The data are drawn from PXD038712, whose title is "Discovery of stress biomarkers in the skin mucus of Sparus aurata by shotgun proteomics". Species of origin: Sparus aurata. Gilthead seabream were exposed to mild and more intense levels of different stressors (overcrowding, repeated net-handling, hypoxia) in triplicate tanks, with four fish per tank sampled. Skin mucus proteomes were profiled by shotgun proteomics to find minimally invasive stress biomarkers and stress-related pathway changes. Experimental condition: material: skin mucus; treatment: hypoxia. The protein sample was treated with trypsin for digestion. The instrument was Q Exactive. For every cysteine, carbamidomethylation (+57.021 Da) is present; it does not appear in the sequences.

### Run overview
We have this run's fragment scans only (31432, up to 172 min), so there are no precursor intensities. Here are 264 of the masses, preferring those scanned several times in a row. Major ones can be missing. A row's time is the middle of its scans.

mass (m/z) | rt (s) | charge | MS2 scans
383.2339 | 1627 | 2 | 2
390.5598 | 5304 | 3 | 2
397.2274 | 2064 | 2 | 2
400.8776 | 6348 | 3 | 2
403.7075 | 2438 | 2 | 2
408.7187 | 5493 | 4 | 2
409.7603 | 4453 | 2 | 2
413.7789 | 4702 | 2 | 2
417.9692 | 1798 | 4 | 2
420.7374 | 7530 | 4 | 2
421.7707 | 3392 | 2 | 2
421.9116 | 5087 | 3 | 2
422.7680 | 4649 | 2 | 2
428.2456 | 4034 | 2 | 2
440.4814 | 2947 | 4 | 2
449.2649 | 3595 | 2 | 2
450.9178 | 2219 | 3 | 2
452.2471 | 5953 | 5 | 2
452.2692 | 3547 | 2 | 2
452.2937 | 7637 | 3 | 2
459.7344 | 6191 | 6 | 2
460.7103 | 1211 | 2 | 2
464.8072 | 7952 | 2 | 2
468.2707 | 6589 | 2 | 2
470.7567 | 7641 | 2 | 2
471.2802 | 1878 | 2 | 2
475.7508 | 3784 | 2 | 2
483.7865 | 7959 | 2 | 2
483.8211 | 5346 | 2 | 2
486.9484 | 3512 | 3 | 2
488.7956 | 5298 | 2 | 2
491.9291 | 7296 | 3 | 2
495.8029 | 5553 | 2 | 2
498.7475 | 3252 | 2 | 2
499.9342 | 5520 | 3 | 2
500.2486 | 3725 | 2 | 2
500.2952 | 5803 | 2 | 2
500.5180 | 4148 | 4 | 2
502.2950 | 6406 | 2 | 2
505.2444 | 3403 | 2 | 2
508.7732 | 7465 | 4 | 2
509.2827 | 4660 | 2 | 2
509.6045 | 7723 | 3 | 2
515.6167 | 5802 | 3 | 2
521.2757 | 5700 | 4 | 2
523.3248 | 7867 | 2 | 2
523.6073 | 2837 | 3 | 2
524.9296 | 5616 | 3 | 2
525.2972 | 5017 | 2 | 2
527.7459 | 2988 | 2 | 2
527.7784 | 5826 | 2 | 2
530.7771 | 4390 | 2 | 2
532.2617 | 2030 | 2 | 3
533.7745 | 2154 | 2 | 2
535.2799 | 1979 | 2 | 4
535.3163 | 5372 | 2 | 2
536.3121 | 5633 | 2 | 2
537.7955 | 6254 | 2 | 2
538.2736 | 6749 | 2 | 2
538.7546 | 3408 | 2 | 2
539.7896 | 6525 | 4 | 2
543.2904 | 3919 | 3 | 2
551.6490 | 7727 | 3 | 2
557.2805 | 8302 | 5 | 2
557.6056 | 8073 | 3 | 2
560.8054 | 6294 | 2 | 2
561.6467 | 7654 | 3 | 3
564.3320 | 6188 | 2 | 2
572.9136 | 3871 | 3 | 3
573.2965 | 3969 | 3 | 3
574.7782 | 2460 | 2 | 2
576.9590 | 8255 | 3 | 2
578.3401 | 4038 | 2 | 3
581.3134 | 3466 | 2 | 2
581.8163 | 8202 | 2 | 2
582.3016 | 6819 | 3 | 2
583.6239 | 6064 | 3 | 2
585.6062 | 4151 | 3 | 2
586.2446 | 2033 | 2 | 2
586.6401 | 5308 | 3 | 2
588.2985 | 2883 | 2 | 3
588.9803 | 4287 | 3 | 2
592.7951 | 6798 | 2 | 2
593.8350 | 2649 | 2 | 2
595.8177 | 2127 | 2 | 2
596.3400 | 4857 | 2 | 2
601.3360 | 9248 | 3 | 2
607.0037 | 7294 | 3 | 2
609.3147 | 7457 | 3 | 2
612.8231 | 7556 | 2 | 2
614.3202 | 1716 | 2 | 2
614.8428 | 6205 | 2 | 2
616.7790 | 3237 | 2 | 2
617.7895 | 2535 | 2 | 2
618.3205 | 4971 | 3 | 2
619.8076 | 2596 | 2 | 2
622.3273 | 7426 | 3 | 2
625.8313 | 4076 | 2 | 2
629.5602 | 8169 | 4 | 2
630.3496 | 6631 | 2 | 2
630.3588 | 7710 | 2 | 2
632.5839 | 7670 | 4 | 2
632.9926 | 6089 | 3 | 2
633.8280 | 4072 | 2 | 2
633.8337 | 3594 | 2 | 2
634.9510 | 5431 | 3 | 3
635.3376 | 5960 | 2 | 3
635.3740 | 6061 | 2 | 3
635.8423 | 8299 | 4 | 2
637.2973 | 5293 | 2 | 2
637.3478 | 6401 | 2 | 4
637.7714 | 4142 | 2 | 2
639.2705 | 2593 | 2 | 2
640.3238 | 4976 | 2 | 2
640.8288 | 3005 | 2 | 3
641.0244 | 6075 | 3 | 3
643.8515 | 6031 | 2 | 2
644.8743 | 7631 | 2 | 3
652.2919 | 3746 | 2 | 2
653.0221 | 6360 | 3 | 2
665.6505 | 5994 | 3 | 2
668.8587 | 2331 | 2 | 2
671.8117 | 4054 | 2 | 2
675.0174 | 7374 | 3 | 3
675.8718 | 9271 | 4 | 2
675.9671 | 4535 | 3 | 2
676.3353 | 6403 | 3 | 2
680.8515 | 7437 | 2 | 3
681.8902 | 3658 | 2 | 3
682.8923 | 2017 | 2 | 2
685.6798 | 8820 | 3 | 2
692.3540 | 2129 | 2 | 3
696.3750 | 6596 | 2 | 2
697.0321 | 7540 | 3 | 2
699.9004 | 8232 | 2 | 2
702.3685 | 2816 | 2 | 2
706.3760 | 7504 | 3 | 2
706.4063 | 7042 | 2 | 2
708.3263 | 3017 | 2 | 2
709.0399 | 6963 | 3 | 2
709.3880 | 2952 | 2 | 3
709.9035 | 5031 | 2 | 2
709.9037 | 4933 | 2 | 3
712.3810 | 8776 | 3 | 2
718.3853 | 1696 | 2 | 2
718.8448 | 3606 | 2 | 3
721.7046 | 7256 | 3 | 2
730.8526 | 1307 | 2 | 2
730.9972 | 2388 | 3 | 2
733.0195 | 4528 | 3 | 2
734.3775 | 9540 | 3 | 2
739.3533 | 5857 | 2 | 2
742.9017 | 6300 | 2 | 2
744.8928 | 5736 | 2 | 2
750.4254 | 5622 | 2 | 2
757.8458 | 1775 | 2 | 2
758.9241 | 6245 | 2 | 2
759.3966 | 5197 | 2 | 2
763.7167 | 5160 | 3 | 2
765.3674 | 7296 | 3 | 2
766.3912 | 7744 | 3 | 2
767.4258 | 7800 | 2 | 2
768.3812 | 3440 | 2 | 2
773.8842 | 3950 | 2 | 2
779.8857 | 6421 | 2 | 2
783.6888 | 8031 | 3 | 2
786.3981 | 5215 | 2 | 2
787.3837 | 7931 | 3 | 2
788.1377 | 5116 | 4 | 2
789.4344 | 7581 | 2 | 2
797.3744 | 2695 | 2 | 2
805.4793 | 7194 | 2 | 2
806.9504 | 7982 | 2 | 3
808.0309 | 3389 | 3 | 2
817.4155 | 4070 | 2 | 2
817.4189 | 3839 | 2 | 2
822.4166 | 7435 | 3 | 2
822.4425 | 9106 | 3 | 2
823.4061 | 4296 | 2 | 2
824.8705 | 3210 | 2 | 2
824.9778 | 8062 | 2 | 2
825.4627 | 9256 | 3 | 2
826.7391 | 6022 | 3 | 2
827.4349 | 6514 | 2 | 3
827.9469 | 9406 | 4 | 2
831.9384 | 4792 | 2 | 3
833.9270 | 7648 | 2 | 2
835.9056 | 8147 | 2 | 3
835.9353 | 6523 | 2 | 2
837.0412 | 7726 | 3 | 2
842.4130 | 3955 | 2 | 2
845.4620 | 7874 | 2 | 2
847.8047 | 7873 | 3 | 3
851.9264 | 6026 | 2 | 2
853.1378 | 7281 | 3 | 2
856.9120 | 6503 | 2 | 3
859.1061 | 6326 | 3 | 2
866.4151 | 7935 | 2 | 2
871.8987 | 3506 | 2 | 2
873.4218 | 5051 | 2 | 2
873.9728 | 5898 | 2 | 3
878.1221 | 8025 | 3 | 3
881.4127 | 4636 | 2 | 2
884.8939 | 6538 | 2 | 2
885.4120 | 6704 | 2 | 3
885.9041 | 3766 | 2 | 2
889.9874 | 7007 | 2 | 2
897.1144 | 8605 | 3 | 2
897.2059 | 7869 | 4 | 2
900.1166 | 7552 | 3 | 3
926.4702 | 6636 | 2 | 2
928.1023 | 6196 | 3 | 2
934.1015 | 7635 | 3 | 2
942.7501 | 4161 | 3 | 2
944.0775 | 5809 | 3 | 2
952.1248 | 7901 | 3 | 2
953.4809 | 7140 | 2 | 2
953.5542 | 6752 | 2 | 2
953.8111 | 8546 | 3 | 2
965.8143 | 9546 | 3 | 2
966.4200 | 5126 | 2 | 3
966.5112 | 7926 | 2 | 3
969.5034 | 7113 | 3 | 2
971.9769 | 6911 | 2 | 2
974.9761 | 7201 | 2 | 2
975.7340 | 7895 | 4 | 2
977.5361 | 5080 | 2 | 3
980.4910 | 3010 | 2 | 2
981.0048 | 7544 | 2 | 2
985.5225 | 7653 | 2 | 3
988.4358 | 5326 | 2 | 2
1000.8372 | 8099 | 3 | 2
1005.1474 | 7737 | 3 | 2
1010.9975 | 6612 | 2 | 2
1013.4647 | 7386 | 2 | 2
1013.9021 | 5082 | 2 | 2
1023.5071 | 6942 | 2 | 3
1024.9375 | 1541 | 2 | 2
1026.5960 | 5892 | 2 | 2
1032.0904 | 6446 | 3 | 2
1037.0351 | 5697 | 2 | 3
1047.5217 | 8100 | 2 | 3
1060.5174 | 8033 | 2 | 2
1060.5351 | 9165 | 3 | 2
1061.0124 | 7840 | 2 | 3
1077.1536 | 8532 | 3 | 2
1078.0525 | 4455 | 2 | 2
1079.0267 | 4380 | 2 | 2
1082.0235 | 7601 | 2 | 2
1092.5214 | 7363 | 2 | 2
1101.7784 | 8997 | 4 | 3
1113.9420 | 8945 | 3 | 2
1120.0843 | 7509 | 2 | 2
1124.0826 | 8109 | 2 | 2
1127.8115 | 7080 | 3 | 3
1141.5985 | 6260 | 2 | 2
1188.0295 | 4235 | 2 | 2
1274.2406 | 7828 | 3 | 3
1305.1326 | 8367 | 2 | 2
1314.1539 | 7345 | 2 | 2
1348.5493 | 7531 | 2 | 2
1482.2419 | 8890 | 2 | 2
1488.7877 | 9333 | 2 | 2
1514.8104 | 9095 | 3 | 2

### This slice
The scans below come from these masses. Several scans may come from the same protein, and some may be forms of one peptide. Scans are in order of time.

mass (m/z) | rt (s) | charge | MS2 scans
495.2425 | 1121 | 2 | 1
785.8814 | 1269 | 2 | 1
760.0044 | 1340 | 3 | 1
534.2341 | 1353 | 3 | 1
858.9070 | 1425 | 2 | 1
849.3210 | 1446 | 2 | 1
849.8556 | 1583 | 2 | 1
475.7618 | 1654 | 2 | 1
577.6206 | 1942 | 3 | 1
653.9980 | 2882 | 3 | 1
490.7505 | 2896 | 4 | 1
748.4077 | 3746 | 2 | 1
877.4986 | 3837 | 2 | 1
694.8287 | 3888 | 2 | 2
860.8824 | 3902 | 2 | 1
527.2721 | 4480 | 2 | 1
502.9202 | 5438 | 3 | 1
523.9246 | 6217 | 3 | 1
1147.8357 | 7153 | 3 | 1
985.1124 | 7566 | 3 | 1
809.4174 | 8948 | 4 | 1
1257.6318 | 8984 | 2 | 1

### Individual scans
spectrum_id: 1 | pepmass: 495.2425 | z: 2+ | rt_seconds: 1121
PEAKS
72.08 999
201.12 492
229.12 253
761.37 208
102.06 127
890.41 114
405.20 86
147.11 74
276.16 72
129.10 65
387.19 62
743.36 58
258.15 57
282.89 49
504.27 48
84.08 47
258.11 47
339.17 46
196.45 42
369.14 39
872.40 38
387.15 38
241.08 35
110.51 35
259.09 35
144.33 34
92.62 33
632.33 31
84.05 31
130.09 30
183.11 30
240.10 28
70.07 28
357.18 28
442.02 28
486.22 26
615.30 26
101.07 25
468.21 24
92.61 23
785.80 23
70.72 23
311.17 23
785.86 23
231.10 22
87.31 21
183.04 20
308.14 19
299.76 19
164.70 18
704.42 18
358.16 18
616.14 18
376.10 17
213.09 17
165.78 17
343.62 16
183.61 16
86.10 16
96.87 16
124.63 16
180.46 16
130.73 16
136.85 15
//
Candidates, best first: {"VEEQVEEK": 0.99}
Annotation: 72.08 (imm. V); 84.05 (imm. E-H2O); 84.08 (imm. K-NH3); 101.07 (imm. Q); 102.06 (imm. E); 129.10 (y1-H2O); 130.09 (y1-NH3); 147.11 (y1); 201.12 (a2); 229.12 (b2); 231.10 (internal EE-CO); 240.10 (internal EQ-H2O); 241.08 (internal EE-H2O); 258.11 (internal EQ); 258.15 (y2-H2O); 259.09 (internal EE); 276.16 (y2); 339.17 (internal EQV-H2O); 357.18 (internal EQV); 358.16 (b3); 369.14 (internal EEQ-H2O); 387.15 (internal EEQ); 387.19 (y3-H2O); 405.20 (y3); 468.21 (b4-H2O); 486.22 (b4); 504.27 (y4); 615.30 (y5-NH3); 632.33 (y5); 743.36 (y6-H2O); 761.37 (y6); 872.40 (y7-H2O); 890.41 (y7)

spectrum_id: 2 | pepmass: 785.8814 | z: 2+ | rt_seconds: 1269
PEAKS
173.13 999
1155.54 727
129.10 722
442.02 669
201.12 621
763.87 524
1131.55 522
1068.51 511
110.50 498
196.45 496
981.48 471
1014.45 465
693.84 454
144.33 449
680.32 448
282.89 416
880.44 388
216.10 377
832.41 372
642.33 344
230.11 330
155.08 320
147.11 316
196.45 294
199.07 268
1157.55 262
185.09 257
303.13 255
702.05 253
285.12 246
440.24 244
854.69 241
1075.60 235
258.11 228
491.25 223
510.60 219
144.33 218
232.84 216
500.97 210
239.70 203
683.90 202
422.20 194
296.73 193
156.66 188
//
Candidates, best first: {"TVSQSSTSLSSGTGSGK": 0.90}
Annotation: 129.10 (y1-H2O); 147.11 (y1); 173.13 (a2); 201.12 (b2); 216.10 (internal GTG); 285.12 (internal SQS-H2O); 303.13 (internal SQS); 491.25 (y11^2+); 680.32 (y8); 880.44 (y10); 981.48 (y11); 1068.51 (y12); 1155.54 (y13)

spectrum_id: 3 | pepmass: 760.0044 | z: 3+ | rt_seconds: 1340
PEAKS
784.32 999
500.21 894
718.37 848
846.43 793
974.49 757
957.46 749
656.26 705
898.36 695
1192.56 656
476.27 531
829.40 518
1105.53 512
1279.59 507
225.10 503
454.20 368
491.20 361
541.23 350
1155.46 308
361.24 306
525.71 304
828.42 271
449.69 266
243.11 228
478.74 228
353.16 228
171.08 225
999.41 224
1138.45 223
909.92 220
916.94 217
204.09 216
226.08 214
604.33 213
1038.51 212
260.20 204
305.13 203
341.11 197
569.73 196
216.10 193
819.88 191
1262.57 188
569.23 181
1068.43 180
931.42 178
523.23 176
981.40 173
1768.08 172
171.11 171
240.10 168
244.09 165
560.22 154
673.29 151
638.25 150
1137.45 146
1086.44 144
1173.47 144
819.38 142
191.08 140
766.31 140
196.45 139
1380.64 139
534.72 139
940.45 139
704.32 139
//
Candidates, best first: {"HSQTSDQNTSSMQQNQDTLK": 0.99}
Annotation: 216.10 (internal SQ); 225.10 (b2); 243.11 (internal QN); 244.09 (internal DQ); 260.20 (y2); 353.16 (b3); 361.24 (y3); 449.69 (b8^2+); 454.20 (b4); 476.27 (y4); 478.74 (y8-H2O^2+); 491.20 (b9-H2O^2+); 500.21 (b9^2+); 523.23 (b5-H2O); 534.72 (b10-H2O^2+); 541.23 (b5); 604.33 (y5); 638.25 (b6-H2O); 656.26 (b6); 718.37 (y6); 766.31 (b7-H2O); 784.32 (b7); 828.42 (y7-H2O); 829.40 (y7-NH3); 846.43 (y7); 898.36 (b8); 957.46 (y8-NH3); 974.49 (y8); 981.40 (b9-H2O); 999.41 (b9); 1068.43 (b10-H2O); 1086.44 (b10); 1105.53 (y9); 1155.46 (b11-H2O); 1173.47 (b11); 1192.56 (y10); 1262.57 (y11-NH3); 1279.59 (y11); 1380.64 (y12)

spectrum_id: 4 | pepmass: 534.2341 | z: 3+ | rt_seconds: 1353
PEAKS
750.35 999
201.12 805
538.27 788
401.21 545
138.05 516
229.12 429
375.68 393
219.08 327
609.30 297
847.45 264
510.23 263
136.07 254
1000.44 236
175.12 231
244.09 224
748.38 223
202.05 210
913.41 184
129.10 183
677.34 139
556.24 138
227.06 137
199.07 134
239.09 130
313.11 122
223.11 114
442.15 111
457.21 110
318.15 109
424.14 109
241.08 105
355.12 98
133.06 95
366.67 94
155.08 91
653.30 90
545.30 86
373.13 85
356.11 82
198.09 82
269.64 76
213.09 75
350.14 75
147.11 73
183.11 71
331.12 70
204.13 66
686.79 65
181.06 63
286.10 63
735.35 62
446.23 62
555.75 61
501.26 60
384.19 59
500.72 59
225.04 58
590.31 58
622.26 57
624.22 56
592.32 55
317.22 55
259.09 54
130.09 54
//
Candidates, best first: {"VEEDQSYPDHPER": 0.99}
Annotation: 136.07 (imm. Y); 175.12 (y1); 201.12 (a2); 213.09 (internal PD); 229.12 (b2); 241.08 (internal EE-H2O); 244.09 (internal DQ); 259.09 (internal EE); 269.64 (y4^2+); 313.11 (internal DQS-H2O); 318.15 (y5-H2O^2+); 331.12 (internal DQS); 350.14 (internal PDH); 355.12 (internal EDQ-H2O); 366.67 (y6-H2O^2+); 373.13 (internal EDQ); 375.68 (y6^2+); 384.19 (y3-NH3); 401.21 (y3); 457.21 (y7^2+); 500.72 (y8^2+); 538.27 (y4); 555.75 (y9-H2O^2+); 556.24 (y9-NH3^2+); 622.26 (y10^2+); 653.30 (y5); 686.79 (y11^2+); 750.35 (y6); 913.41 (y7); 1000.44 (y8)

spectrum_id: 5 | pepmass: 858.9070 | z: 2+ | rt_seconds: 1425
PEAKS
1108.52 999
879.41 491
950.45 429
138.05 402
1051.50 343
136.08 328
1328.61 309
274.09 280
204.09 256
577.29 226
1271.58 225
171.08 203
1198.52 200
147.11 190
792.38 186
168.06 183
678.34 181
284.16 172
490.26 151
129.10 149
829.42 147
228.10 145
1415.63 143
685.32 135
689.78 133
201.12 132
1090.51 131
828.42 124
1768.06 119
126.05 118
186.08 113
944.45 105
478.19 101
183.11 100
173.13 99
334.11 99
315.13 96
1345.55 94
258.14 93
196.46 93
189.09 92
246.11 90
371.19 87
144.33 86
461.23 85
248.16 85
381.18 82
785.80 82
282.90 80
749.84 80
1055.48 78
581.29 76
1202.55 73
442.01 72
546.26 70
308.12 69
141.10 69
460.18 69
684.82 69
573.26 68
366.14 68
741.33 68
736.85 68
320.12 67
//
Candidates, best first: {"LSTSGYGTASNTSNQTK": 0.99}
Annotation: 129.10 (y1-H2O); 136.08 (imm. Y); 147.11 (y1); 171.08 (internal ST-H2O); 173.13 (a2); 183.11 (b2-H2O); 189.09 (internal ST); 201.12 (b2); 228.10 (internal TSG-H2O); 246.11 (internal TSG); 248.16 (y2); 284.16 (b3-H2O); 308.12 (internal SGY); 371.19 (b4-H2O); 490.26 (y4); 577.29 (y5); 678.34 (y6); 749.84 (y15-H2O^2+); 792.38 (y7); 879.41 (y8); 950.45 (y9); 1051.50 (y10); 1090.51 (y11-H2O); 1108.52 (y11); 1271.58 (y12); 1328.61 (y13); 1415.63 (y14)

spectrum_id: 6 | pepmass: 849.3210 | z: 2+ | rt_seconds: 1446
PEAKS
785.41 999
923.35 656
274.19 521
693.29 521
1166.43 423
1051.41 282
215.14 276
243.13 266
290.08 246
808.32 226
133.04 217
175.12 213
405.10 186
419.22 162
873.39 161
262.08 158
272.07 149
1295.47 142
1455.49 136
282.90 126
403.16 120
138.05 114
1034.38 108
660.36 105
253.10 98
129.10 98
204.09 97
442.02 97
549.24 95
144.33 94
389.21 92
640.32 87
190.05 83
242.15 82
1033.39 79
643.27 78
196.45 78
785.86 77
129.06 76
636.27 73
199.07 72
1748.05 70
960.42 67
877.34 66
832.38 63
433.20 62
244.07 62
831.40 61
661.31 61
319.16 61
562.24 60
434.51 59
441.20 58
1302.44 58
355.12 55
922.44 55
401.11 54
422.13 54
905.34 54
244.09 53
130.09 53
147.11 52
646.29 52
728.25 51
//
Candidates, best first: no confident match

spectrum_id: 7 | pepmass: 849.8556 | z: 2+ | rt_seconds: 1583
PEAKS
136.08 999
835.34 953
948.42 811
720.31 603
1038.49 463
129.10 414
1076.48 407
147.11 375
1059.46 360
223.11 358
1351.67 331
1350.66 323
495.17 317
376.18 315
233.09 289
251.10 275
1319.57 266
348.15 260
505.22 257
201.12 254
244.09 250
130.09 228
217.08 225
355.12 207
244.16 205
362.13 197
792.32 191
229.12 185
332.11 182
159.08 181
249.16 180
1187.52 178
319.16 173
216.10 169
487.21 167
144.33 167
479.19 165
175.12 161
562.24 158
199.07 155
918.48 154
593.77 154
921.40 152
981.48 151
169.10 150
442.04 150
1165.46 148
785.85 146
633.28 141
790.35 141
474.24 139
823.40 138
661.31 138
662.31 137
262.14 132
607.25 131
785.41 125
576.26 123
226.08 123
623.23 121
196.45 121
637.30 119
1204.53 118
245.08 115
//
Candidates, best first: {"YSEDQQLDSQENDK": 0.99}
Annotation: 129.10 (y1-H2O); 130.09 (y1-NH3); 136.08 (imm. Y); 147.11 (y1); 199.07 (internal SE-H2O); 201.12 (internal LD-CO); 216.10 (internal SQ); 217.08 (internal SE); 223.11 (a2); 229.12 (internal LD); 233.09 (b2-H2O); 244.09 (internal DQ); 245.08 (internal ED); 251.10 (b2); 262.14 (y2); 332.11 (internal SED); 362.13 (b3-H2O); 376.18 (y3); 487.21 (y4-H2O); 495.17 (b4); 505.22 (y4); 593.77 (y10-H2O^2+); 623.23 (b5); 633.28 (y5); 720.31 (y6); 835.34 (y7); 948.42 (y8); 1059.46 (y9-NH3); 1076.48 (y9); 1187.52 (y10-NH3); 1204.53 (y10); 1319.57 (y11)

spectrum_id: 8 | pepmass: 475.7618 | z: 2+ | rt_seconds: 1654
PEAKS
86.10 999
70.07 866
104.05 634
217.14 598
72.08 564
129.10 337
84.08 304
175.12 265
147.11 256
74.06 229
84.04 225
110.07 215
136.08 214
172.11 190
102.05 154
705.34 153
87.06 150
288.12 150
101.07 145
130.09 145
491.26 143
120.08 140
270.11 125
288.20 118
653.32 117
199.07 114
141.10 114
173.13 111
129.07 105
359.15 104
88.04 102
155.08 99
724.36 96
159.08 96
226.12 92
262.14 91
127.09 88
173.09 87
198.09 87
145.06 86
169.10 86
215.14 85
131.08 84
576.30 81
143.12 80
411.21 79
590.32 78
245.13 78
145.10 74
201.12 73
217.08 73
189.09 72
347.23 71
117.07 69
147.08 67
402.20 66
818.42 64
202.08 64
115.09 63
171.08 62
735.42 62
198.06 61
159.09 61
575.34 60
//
Candidates, best first: {"GSASSTISLK": 0.90}
Annotation: 74.06 (imm. T); 84.08 (imm. K-NH3); 86.10 (imm. L/I); 117.07 (a2); 129.10 (y1-H2O); 130.09 (y1-NH3); 145.06 (b2); 147.11 (y1); 198.09 (b3-H2O); 347.23 (y3); 735.42 (y7)

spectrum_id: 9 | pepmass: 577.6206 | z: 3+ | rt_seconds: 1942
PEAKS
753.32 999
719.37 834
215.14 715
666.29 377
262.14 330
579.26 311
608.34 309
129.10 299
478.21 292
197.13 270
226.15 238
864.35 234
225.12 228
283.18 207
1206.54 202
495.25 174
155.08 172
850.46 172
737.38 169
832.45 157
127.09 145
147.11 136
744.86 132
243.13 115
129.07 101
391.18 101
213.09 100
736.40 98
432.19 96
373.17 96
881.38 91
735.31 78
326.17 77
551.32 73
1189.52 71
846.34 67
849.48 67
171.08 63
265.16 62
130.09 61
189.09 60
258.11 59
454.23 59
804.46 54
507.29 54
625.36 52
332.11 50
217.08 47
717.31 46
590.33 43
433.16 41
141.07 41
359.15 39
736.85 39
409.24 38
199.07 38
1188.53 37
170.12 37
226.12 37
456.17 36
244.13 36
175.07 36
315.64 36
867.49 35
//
Candidates, best first: unidentified

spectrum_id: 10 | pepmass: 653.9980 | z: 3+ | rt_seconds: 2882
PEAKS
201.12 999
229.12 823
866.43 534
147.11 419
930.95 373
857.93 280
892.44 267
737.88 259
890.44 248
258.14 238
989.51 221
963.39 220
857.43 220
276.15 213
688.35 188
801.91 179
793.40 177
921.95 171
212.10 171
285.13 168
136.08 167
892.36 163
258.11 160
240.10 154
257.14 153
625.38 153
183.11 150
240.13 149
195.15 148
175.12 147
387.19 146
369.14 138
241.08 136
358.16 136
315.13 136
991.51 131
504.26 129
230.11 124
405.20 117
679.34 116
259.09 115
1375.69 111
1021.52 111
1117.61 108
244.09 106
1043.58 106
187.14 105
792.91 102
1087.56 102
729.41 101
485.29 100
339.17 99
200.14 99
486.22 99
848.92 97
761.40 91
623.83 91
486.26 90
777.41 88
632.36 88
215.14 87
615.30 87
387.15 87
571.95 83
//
Against scan 1, the neutral mass is about 970.50 Da heavier. The peaks in common include that scan's b2, b3, b4, y1, y2, y3 and y4.
Candidates, best first: {"VEEQVEEKVEEKVEEK": 0.99}
Annotation: 147.11 (y1); 201.12 (a2); 229.12 (b2); 230.11 (internal EQ-CO); 240.10 (internal EQ-H2O); 241.08 (internal EE-H2O); 258.11 (internal EQ); 258.14 (y2-H2O); 259.09 (internal EE); 276.15 (y2); 358.16 (b3); 369.14 (internal EEQ-H2O); 387.15 (internal EEQ); 387.19 (y3-H2O); 405.20 (y3); 486.22 (b4); 486.26 (y4-H2O); 504.26 (y4); 623.83 (y10^2+); 632.36 (y5); 679.34 (y11-H2O^2+); 688.35 (y11^2+); 737.88 (y12^2+); 761.40 (y6); 792.91 (y13-H2O^2+); 793.40 (y13-NH3^2+); 801.91 (y13^2+); 857.43 (y14-H2O^2+); 857.93 (y14-H2O^2+ M+1); 866.43 (y14^2+); 890.44 (y7); 921.95 (y15-H2O^2+); 930.95 (y15^2+); 989.51 (y8); 1117.61 (y9); 1375.69 (y11)

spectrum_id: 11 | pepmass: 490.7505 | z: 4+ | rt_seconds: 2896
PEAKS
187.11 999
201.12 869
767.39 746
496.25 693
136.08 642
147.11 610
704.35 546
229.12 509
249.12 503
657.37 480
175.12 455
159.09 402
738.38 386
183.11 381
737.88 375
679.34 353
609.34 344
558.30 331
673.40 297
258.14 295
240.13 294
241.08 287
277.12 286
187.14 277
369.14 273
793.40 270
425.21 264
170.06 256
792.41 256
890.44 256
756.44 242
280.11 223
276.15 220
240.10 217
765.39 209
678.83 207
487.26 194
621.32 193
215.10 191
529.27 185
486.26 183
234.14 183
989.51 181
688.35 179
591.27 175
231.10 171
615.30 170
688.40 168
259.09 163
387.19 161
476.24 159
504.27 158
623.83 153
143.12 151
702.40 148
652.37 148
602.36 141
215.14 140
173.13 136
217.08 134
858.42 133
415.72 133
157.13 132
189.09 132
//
Same neutral mass as scan 10, in a different charge state and at about the same time. The peaks in common include scan 10's y1, y2, y4, y7, y8, y10^2+, y11^2+ and y12^2+.
Candidates, best first: {"VEEQVEEKVEEKVEEK": 0.99}
Annotation: 147.11 (y1); 201.12 (a2); 229.12 (b2); 258.14 (y2-H2O); 276.15 (y2); 387.19 (y3-H2O); 486.26 (y4-H2O); 504.27 (y4); 623.83 (y10^2+); 679.34 (y11-H2O^2+); 688.35 (y11^2+); 737.88 (y12^2+); 738.38 (y12^2+ M+1); 793.40 (y13-NH3^2+); 890.44 (y7); 989.51 (y8)

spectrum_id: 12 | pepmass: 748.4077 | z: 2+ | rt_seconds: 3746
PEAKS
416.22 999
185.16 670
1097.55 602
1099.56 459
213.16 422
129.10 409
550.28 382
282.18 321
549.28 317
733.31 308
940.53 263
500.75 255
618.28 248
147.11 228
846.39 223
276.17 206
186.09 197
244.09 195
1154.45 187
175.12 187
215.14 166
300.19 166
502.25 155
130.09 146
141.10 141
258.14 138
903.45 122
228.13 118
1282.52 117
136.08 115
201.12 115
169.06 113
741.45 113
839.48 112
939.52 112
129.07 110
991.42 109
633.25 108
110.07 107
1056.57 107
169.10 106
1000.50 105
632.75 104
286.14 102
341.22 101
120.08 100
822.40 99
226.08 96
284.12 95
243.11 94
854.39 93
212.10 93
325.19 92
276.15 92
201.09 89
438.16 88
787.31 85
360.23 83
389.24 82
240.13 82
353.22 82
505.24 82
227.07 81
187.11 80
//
Candidates, best first: {"LVSVPPPSSQLDTR": 0.99}
Annotation: 175.12 (y1); 185.16 (a2); 213.16 (b2); 276.17 (y2); 282.18 (b3-H2O); 300.19 (b3); 500.75 (y9^2+); 549.28 (y10^2+); 903.45 (y8); 1000.50 (y9); 1097.55 (y10)

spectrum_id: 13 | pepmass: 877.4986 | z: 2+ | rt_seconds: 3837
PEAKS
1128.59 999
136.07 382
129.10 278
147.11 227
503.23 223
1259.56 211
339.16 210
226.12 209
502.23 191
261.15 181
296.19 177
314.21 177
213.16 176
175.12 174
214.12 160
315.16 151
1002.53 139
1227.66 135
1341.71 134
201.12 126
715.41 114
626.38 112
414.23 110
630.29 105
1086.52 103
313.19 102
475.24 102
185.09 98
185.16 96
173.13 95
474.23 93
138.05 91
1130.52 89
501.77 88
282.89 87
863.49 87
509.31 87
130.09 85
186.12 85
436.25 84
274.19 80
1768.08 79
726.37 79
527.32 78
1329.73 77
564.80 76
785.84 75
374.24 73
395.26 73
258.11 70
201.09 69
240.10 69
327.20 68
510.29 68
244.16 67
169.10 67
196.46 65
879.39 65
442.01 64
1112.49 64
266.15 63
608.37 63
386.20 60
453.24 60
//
Candidates, best first: {"IVTVNVPTSQGGVVQQK": 0.90}
Annotation: 129.10 (y1-H2O); 130.09 (y1-NH3); 147.11 (y1); 185.16 (a2); 213.16 (b2); 214.12 (internal GGV); 296.19 (b3-H2O); 313.19 (internal VNV); 314.21 (b3); 315.16 (internal TVN); 327.20 (internal VVQ); 386.20 (y3-NH3); 395.26 (b4-H2O); 414.23 (internal VTVN); 509.31 (b5-H2O); 510.29 (b5-NH3); 527.32 (b5); 564.80 (y11^2+); 608.37 (b6-H2O); 626.38 (b6); 715.41 (y7); 1128.59 (y11); 1227.66 (y12); 1341.71 (y13)

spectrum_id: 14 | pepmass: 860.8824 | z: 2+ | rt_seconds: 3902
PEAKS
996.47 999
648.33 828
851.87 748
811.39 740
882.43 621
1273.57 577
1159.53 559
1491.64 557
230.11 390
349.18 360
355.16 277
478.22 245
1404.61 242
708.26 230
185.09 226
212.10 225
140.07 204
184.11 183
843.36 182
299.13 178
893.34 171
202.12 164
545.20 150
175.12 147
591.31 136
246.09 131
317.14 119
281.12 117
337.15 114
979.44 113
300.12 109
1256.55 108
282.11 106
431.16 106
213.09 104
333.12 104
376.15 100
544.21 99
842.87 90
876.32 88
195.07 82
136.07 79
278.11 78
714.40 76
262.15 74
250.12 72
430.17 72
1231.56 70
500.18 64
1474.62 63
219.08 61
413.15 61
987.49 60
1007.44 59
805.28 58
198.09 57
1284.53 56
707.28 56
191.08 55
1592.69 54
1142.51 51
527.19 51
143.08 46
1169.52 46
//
Candidates, best first: {"QTSMNYNAYGLESSR": 0.99}
Annotation: 136.07 (imm. Y); 175.12 (y1); 191.08 (internal SM-CO); 202.12 (a2); 212.10 (b2-H2O); 213.09 (b2-NH3); 219.08 (internal SM); 230.11 (b2); 246.09 (internal MN); 250.12 (internal NY-CO); 262.15 (y2); 278.11 (internal NY); 299.13 (b3-H2O); 300.12 (b3-NH3); 317.14 (b3); 333.12 (internal SMN); 349.18 (y3); 430.17 (b4-H2O); 431.16 (b4-NH3); 478.22 (y4); 544.21 (b5-H2O); 545.20 (b5-NH3); 591.31 (y5); 648.33 (y6); 707.28 (b6-H2O); 708.26 (b6-NH3); 811.39 (y7); 851.87 (prec-H2O^2+); 882.43 (y8); 893.34 (b8-NH3); 979.44 (y9-NH3); 996.47 (y9); 1142.51 (y10-NH3); 1159.53 (y10); 1256.55 (y11-NH3); 1273.57 (y11); 1404.61 (y12); 1474.62 (y13-NH3); 1491.64 (y13); 1592.69 (y14)
Probable co-eluting peptide: VEM[+15.9949]IDEGSEPEEVIK/2 at m/z 860.40, with 376.15 (b3); 714.40 (y6); 987.49 (y9); 1231.56 (y11)

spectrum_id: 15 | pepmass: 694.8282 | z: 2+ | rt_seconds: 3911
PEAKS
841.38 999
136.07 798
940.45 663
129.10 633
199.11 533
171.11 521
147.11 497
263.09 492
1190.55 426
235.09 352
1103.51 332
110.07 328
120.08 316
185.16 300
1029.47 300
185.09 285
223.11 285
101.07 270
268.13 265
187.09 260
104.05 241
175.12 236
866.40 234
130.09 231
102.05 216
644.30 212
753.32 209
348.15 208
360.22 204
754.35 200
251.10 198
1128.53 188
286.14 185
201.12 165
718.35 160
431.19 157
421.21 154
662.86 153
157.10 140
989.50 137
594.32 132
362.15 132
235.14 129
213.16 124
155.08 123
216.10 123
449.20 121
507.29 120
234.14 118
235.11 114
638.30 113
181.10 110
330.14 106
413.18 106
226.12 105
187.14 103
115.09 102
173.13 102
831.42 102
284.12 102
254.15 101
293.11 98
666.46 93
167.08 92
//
Candidates, best first: {"TPSYVSCSFGGVK": 0.99}
Annotation: 120.08 (imm. F); 129.10 (y1-H2O); 130.09 (y1-NH3); 136.07 (imm. Y); 147.11 (y1); 157.10 (internal GV); 167.08 (internal PS-H2O); 171.11 (a2); 181.10 (b2-H2O); 185.09 (internal PS); 199.11 (b2); 223.11 (internal SY-CO); 235.11 (internal SF); 251.10 (internal SY); 268.13 (b3-H2O); 286.14 (b3); 330.14 (internal PSY-H2O); 348.15 (internal PSY); 360.22 (y4); 421.21 (a4); 431.19 (b4-H2O); 449.20 (b4); 507.29 (y5); 594.32 (y6); 644.30 (y12^2+); 754.35 (y7); 841.38 (y8); 940.45 (y9); 1103.51 (y10); 1190.55 (y11)

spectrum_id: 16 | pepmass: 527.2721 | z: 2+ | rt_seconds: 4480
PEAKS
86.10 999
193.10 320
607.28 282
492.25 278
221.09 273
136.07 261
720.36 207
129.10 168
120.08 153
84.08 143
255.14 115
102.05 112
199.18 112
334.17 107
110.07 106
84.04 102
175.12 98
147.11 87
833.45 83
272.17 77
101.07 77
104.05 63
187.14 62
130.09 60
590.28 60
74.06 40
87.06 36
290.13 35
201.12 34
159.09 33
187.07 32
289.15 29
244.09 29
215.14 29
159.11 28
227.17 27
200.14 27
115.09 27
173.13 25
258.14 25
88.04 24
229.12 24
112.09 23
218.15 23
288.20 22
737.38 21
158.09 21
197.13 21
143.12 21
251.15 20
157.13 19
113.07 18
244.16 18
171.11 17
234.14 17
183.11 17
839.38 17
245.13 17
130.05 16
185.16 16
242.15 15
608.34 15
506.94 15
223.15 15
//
Candidates, best first: {"GYLIDGYPR": 0.99}
Annotation: 86.10 (imm. L/I); 88.04 (imm. D); 112.09 (imm. R-NH3); 136.07 (imm. Y); 158.09 (y1-NH3); 175.12 (y1); 193.10 (a2); 199.18 (internal LI-CO); 201.12 (internal ID-CO); 221.09 (b2); 227.17 (internal LI); 229.12 (internal ID); 255.14 (y2-NH3); 272.17 (y2); 334.17 (b3); 492.25 (y4); 607.28 (y5); 720.36 (y6); 833.45 (y7)

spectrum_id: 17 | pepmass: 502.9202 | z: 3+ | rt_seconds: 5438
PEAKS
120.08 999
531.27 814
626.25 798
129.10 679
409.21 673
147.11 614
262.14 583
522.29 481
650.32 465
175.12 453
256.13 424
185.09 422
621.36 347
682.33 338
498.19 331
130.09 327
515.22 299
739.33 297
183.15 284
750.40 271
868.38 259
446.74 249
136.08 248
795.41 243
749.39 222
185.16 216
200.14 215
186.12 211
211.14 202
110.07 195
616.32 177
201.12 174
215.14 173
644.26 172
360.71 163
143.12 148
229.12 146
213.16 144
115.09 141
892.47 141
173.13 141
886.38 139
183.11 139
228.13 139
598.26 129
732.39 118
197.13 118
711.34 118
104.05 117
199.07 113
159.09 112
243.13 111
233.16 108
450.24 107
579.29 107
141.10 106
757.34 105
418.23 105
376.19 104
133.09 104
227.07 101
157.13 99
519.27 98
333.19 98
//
Candidates, best first: {"EDDRQLEVLFDK": 0.99}
Annotation: 120.08 (imm. F); 129.10 (y1-H2O); 130.09 (y1-NH3); 147.11 (y1); 185.16 (internal VL-CO); 201.12 (internal EV-CO); 213.16 (internal VL); 215.14 (internal LE-CO); 227.07 (b2-H2O); 229.12 (internal EV); 243.13 (internal LE); 262.14 (y2); 376.19 (internal LFD); 409.21 (y3); 498.19 (b4-H2O); 515.22 (internal DDRQ); 522.29 (y4); 621.36 (y5); 626.25 (b5-H2O); 644.26 (b5); 732.39 (y6-H2O); 739.33 (b6-H2O); 750.40 (y6); 757.34 (b6); 868.38 (b7-H2O); 886.38 (b7)

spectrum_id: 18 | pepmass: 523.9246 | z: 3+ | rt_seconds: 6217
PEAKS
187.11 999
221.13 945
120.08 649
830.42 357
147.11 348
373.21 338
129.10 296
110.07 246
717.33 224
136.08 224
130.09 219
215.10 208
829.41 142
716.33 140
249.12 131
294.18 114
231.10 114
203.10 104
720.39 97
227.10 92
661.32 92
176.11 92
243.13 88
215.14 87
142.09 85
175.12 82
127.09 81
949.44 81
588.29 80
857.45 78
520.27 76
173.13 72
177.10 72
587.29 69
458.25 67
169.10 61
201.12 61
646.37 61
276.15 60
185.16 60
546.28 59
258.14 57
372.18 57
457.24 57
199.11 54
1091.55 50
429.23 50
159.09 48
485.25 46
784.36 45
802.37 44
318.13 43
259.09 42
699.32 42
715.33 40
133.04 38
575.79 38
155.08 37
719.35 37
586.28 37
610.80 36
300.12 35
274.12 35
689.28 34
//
Candidates, best first: {"TFTESFHSLFPEK": 0.99}
Annotation: 110.07 (imm. H); 120.08 (imm. F); 129.10 (y1-H2O); 130.09 (y1-NH3); 147.11 (y1); 173.13 (internal SL-CO); 187.11 (y3^2+); 199.11 (internal PE-CO); 201.12 (internal SL); 203.10 (internal TE-CO); 221.13 (a2); 227.10 (internal PE); 231.10 (internal TE); 249.12 (b2); 258.14 (y2-H2O); 276.15 (y2); 300.12 (internal TES-H2O); 318.13 (internal TES); 373.21 (y3); 429.23 (y7^2+); 485.25 (internal FHSL); 520.27 (y4); 546.28 (y9^2+); 610.80 (y10^2+); 661.32 (y11^2+); 720.39 (y6); 857.45 (y7); 1091.55 (y9)

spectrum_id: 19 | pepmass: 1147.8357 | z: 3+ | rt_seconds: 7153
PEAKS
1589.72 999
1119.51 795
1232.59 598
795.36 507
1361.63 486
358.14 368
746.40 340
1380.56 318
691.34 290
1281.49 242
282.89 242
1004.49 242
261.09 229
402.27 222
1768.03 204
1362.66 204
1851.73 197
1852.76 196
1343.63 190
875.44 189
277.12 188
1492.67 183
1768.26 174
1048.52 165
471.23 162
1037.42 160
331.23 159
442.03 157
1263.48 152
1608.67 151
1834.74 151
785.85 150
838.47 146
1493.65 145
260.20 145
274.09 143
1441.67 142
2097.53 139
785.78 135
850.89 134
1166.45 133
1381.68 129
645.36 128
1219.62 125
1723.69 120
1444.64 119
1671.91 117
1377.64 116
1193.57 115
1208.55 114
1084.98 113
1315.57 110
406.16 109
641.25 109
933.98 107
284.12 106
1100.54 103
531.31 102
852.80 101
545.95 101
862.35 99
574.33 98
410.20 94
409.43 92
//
Candidates, best first: {"EMFEEDKQEDVLDDQPMEIDEETNEAALK via the M+1 peak": 0.98}
Annotation: 260.20 (y2); 261.09 (b2); 277.12 (internal FE); 331.23 (y3); 358.14 (internal PME); 402.27 (y4); 406.16 (internal FEE); 471.23 (internal PMEI); 531.31 (y5); 641.25 (b10^2+); 645.36 (y6); 746.40 (y7); 795.36 (y14^2+); 850.89 (y15-NH3^2+); 862.35 (b14^2+); 875.44 (y8); 1004.49 (y9); 1037.42 (b8); 1119.51 (y10); 1166.45 (b9); 1232.59 (y11); 1263.48 (b10-H2O); 1281.49 (b10); 1343.63 (y12-H2O); 1361.63 (y12); 1380.56 (b11); 1492.67 (y13); 1493.65 (b12); 1589.72 (y14); 1608.67 (b13); 1723.69 (b14); 1834.74 (b15-NH3); 1851.73 (b15)

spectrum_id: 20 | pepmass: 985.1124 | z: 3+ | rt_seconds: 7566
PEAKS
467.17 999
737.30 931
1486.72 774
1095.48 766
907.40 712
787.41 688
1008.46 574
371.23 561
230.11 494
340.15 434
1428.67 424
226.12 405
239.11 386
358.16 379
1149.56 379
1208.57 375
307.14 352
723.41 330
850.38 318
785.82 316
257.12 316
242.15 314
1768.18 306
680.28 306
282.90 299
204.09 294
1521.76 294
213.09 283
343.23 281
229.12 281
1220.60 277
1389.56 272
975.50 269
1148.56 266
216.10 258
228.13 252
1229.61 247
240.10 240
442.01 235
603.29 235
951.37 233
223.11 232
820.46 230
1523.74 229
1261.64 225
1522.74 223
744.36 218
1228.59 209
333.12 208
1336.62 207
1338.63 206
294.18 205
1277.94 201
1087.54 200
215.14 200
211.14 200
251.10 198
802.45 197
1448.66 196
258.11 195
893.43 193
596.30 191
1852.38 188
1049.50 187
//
Candidates, best first: {"ELDLSDNDVEDSGVQQLSTGLGNVCCK via the M+1 peak": 0.85}
Annotation: 215.14 (a2); 228.13 (internal GLG); 307.14 (y2); 340.15 (b3-H2O); 358.16 (b3); 467.17 (y3); 680.28 (y5); 737.30 (y6); 850.38 (y7); 907.40 (y8); 1008.46 (y9); 1095.48 (y10); 1208.57 (y11); 1336.62 (y12); 1389.56 (b13)

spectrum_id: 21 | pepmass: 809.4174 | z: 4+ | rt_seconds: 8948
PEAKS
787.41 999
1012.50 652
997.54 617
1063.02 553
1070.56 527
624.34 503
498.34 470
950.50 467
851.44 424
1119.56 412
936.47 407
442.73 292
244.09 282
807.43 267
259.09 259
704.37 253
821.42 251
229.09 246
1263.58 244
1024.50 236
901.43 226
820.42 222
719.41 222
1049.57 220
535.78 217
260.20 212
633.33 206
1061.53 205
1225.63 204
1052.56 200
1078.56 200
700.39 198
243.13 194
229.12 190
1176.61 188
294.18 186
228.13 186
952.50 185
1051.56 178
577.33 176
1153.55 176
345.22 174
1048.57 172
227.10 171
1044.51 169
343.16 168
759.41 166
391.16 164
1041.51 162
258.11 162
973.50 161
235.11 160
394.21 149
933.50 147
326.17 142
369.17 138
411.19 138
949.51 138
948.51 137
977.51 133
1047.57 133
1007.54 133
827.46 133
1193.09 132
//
Candidates, best first: {"VRPAAEYPLITPNEDRDVLEEFSSFVLK": 0.90}
Annotation: 260.20 (y2); 369.17 (internal PAAE); 394.21 (b7^2+); 442.73 (b8^2+); 624.34 (b6); 759.41 (a7); 787.41 (b7); 827.46 (y7); 997.54 (b9); 1012.50 (y17^2+); 1063.02 (y18^2+); 1119.56 (y19^2+)

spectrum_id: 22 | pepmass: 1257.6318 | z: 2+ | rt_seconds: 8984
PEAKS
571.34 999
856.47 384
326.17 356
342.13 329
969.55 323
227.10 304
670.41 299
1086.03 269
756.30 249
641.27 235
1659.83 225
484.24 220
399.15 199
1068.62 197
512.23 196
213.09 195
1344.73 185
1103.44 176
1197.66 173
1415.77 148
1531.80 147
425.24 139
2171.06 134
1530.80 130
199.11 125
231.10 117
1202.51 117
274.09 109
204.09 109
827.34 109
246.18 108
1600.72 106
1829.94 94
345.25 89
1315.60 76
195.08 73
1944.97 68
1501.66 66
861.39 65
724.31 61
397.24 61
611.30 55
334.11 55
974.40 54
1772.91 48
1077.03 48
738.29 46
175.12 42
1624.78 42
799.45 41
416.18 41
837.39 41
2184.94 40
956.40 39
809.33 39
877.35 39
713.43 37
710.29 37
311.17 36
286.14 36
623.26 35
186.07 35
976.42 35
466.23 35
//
Candidates, best first: {"ETIPEDGIEDAFEVLGEVPEVVK": 0.99}
Annotation: 199.11 (internal PE-CO); 213.09 (b2-H2O); 227.10 (internal PE); 231.10 (b2); 246.18 (y2); 286.14 (internal DGI); 326.17 (b3-H2O); 342.13 (internal PED); 345.25 (y3); 399.15 (internal PEDG); 425.24 (internal VPEV); 512.23 (internal PEDGI); 571.34 (y5); 641.27 (internal PEDGIE); 670.41 (y6); 724.31 (b7-H2O); 799.45 (y7); 837.39 (b8-H2O); 856.47 (y8); 969.55 (y9); 1068.62 (y10); 1077.03 (y20-H2O^2+); 1086.03 (y20^2+); 1197.66 (y11); 1344.73 (y12); 1415.77 (y13); 1530.80 (y14); 1531.80 (y14 M+1); 1659.83 (y15); 1772.91 (y16); 1829.94 (y17); 1944.97 (y18); 2171.06 (y20)

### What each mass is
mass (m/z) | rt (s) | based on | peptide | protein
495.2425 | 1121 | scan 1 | VEEQVEEK | Keratin, type II cytoskeletal 8-like (A0A671XHD7) (or a close relative)
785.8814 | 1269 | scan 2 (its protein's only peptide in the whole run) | TVSQSSTSLSSGTGSGK | AFF4 (rests on one peptide)
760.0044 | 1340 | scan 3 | HSQTSDQNTSSMQQNQDTLK | B30.2/SPRY domain-containing protein (A0A671VHW8)
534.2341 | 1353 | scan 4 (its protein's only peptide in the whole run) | VEEDQSYPDHPER | B30.2/SPRY domain-containing protein (A0A671YUR1) (rests on one peptide)
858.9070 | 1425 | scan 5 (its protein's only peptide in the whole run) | LSTSGYGTASNTSNQTK | AIG1-type G domain-containing protein (A0A671YX72) (rests on one peptide)
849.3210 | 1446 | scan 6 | unassigned | -
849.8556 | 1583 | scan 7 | YSEDQQLDSQENDK | B30.2/SPRY domain-containing protein (A0A671VHW8)
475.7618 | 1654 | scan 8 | GSASSTISLK | B30.2/SPRY domain-containing protein (A0A671VHW8)
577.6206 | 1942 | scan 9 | unassigned | -
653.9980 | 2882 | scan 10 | VEEQVEEKVEEKVEEK | Keratin, type II cytoskeletal 8-like (A0A671XHD7) (or a close relative)
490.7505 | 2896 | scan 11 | VEEQVEEKVEEKVEEK | Keratin, type II cytoskeletal 8-like (A0A671XHD7) (or a close relative)
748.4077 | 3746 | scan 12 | LVSVPPPSSQLDTR | cntf
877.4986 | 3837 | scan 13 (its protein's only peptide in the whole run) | IVTVNVPTSQGGVVQQK | BPTF (rests on one peptide)
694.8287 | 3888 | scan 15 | TPSYVSCSFGGVK | Keratin, type II cytoskeletal 8-like (A0A671XHD7) (or a close relative)
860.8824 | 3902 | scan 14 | QTSMNYNAYGLESSR | Keratin, type II cytoskeletal 8-like (A0A671XHD7) (or a close relative)
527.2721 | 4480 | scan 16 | GYLIDGYPR | AK1
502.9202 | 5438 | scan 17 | EDDRQLEVLFDK | MYG1
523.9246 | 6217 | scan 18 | TFTESFHSLFPEK | MYG1
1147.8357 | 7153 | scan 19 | EMFEEDKQEDVLDDQPMEIDEETNEAALK via the M+1 peak | B30.2/SPRY domain-containing protein (A0A671VHW8)
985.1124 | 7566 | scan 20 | ELDLSDNDVEDSGVQQLSTGLGNVCCK via the M+1 peak | B30.2/SPRY domain-containing protein (A0A671VHW8)
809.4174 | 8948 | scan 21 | VRPAAEYPLITPNEDRDVLEEFSSFVLK | Coatomer subunit beta' (A0A671W6E6)
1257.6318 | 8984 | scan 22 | ETIPEDGIEDAFEVLGEVPEVVK | Coatomer subunit beta' (A0A671W6E6)

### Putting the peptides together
- Scans 1, 10, 11, 14 and 15: 4 peptides of Keratin, type II cytoskeletal 8-like (LOC115583920, A0A671XHD7). These scans cover residues 482-509 and 562-577 of its 613 residues.
- Scans 3, 7, 8, 19 and 20: 5 peptides of B30.2/SPRY domain-containing protein (LOC115567153, A0A671VHW8). These scans cover residues 9-18, 128-147, 180-208, 558-571 and 909-935 of its 1193 residues.
- Scans 17 and 18: 2 peptides of Myg1 exonuclease (MYG1, A0A671Y9K1). These scans cover residues 133-145 and 174-185 of its 399 residues.
- Scans 21 and 22: 2 peptides of Coatomer subunit beta' (LOC115572341, A0A671W6E6). These scans cover residues 503-525 and 818-845 of its 1227 residues.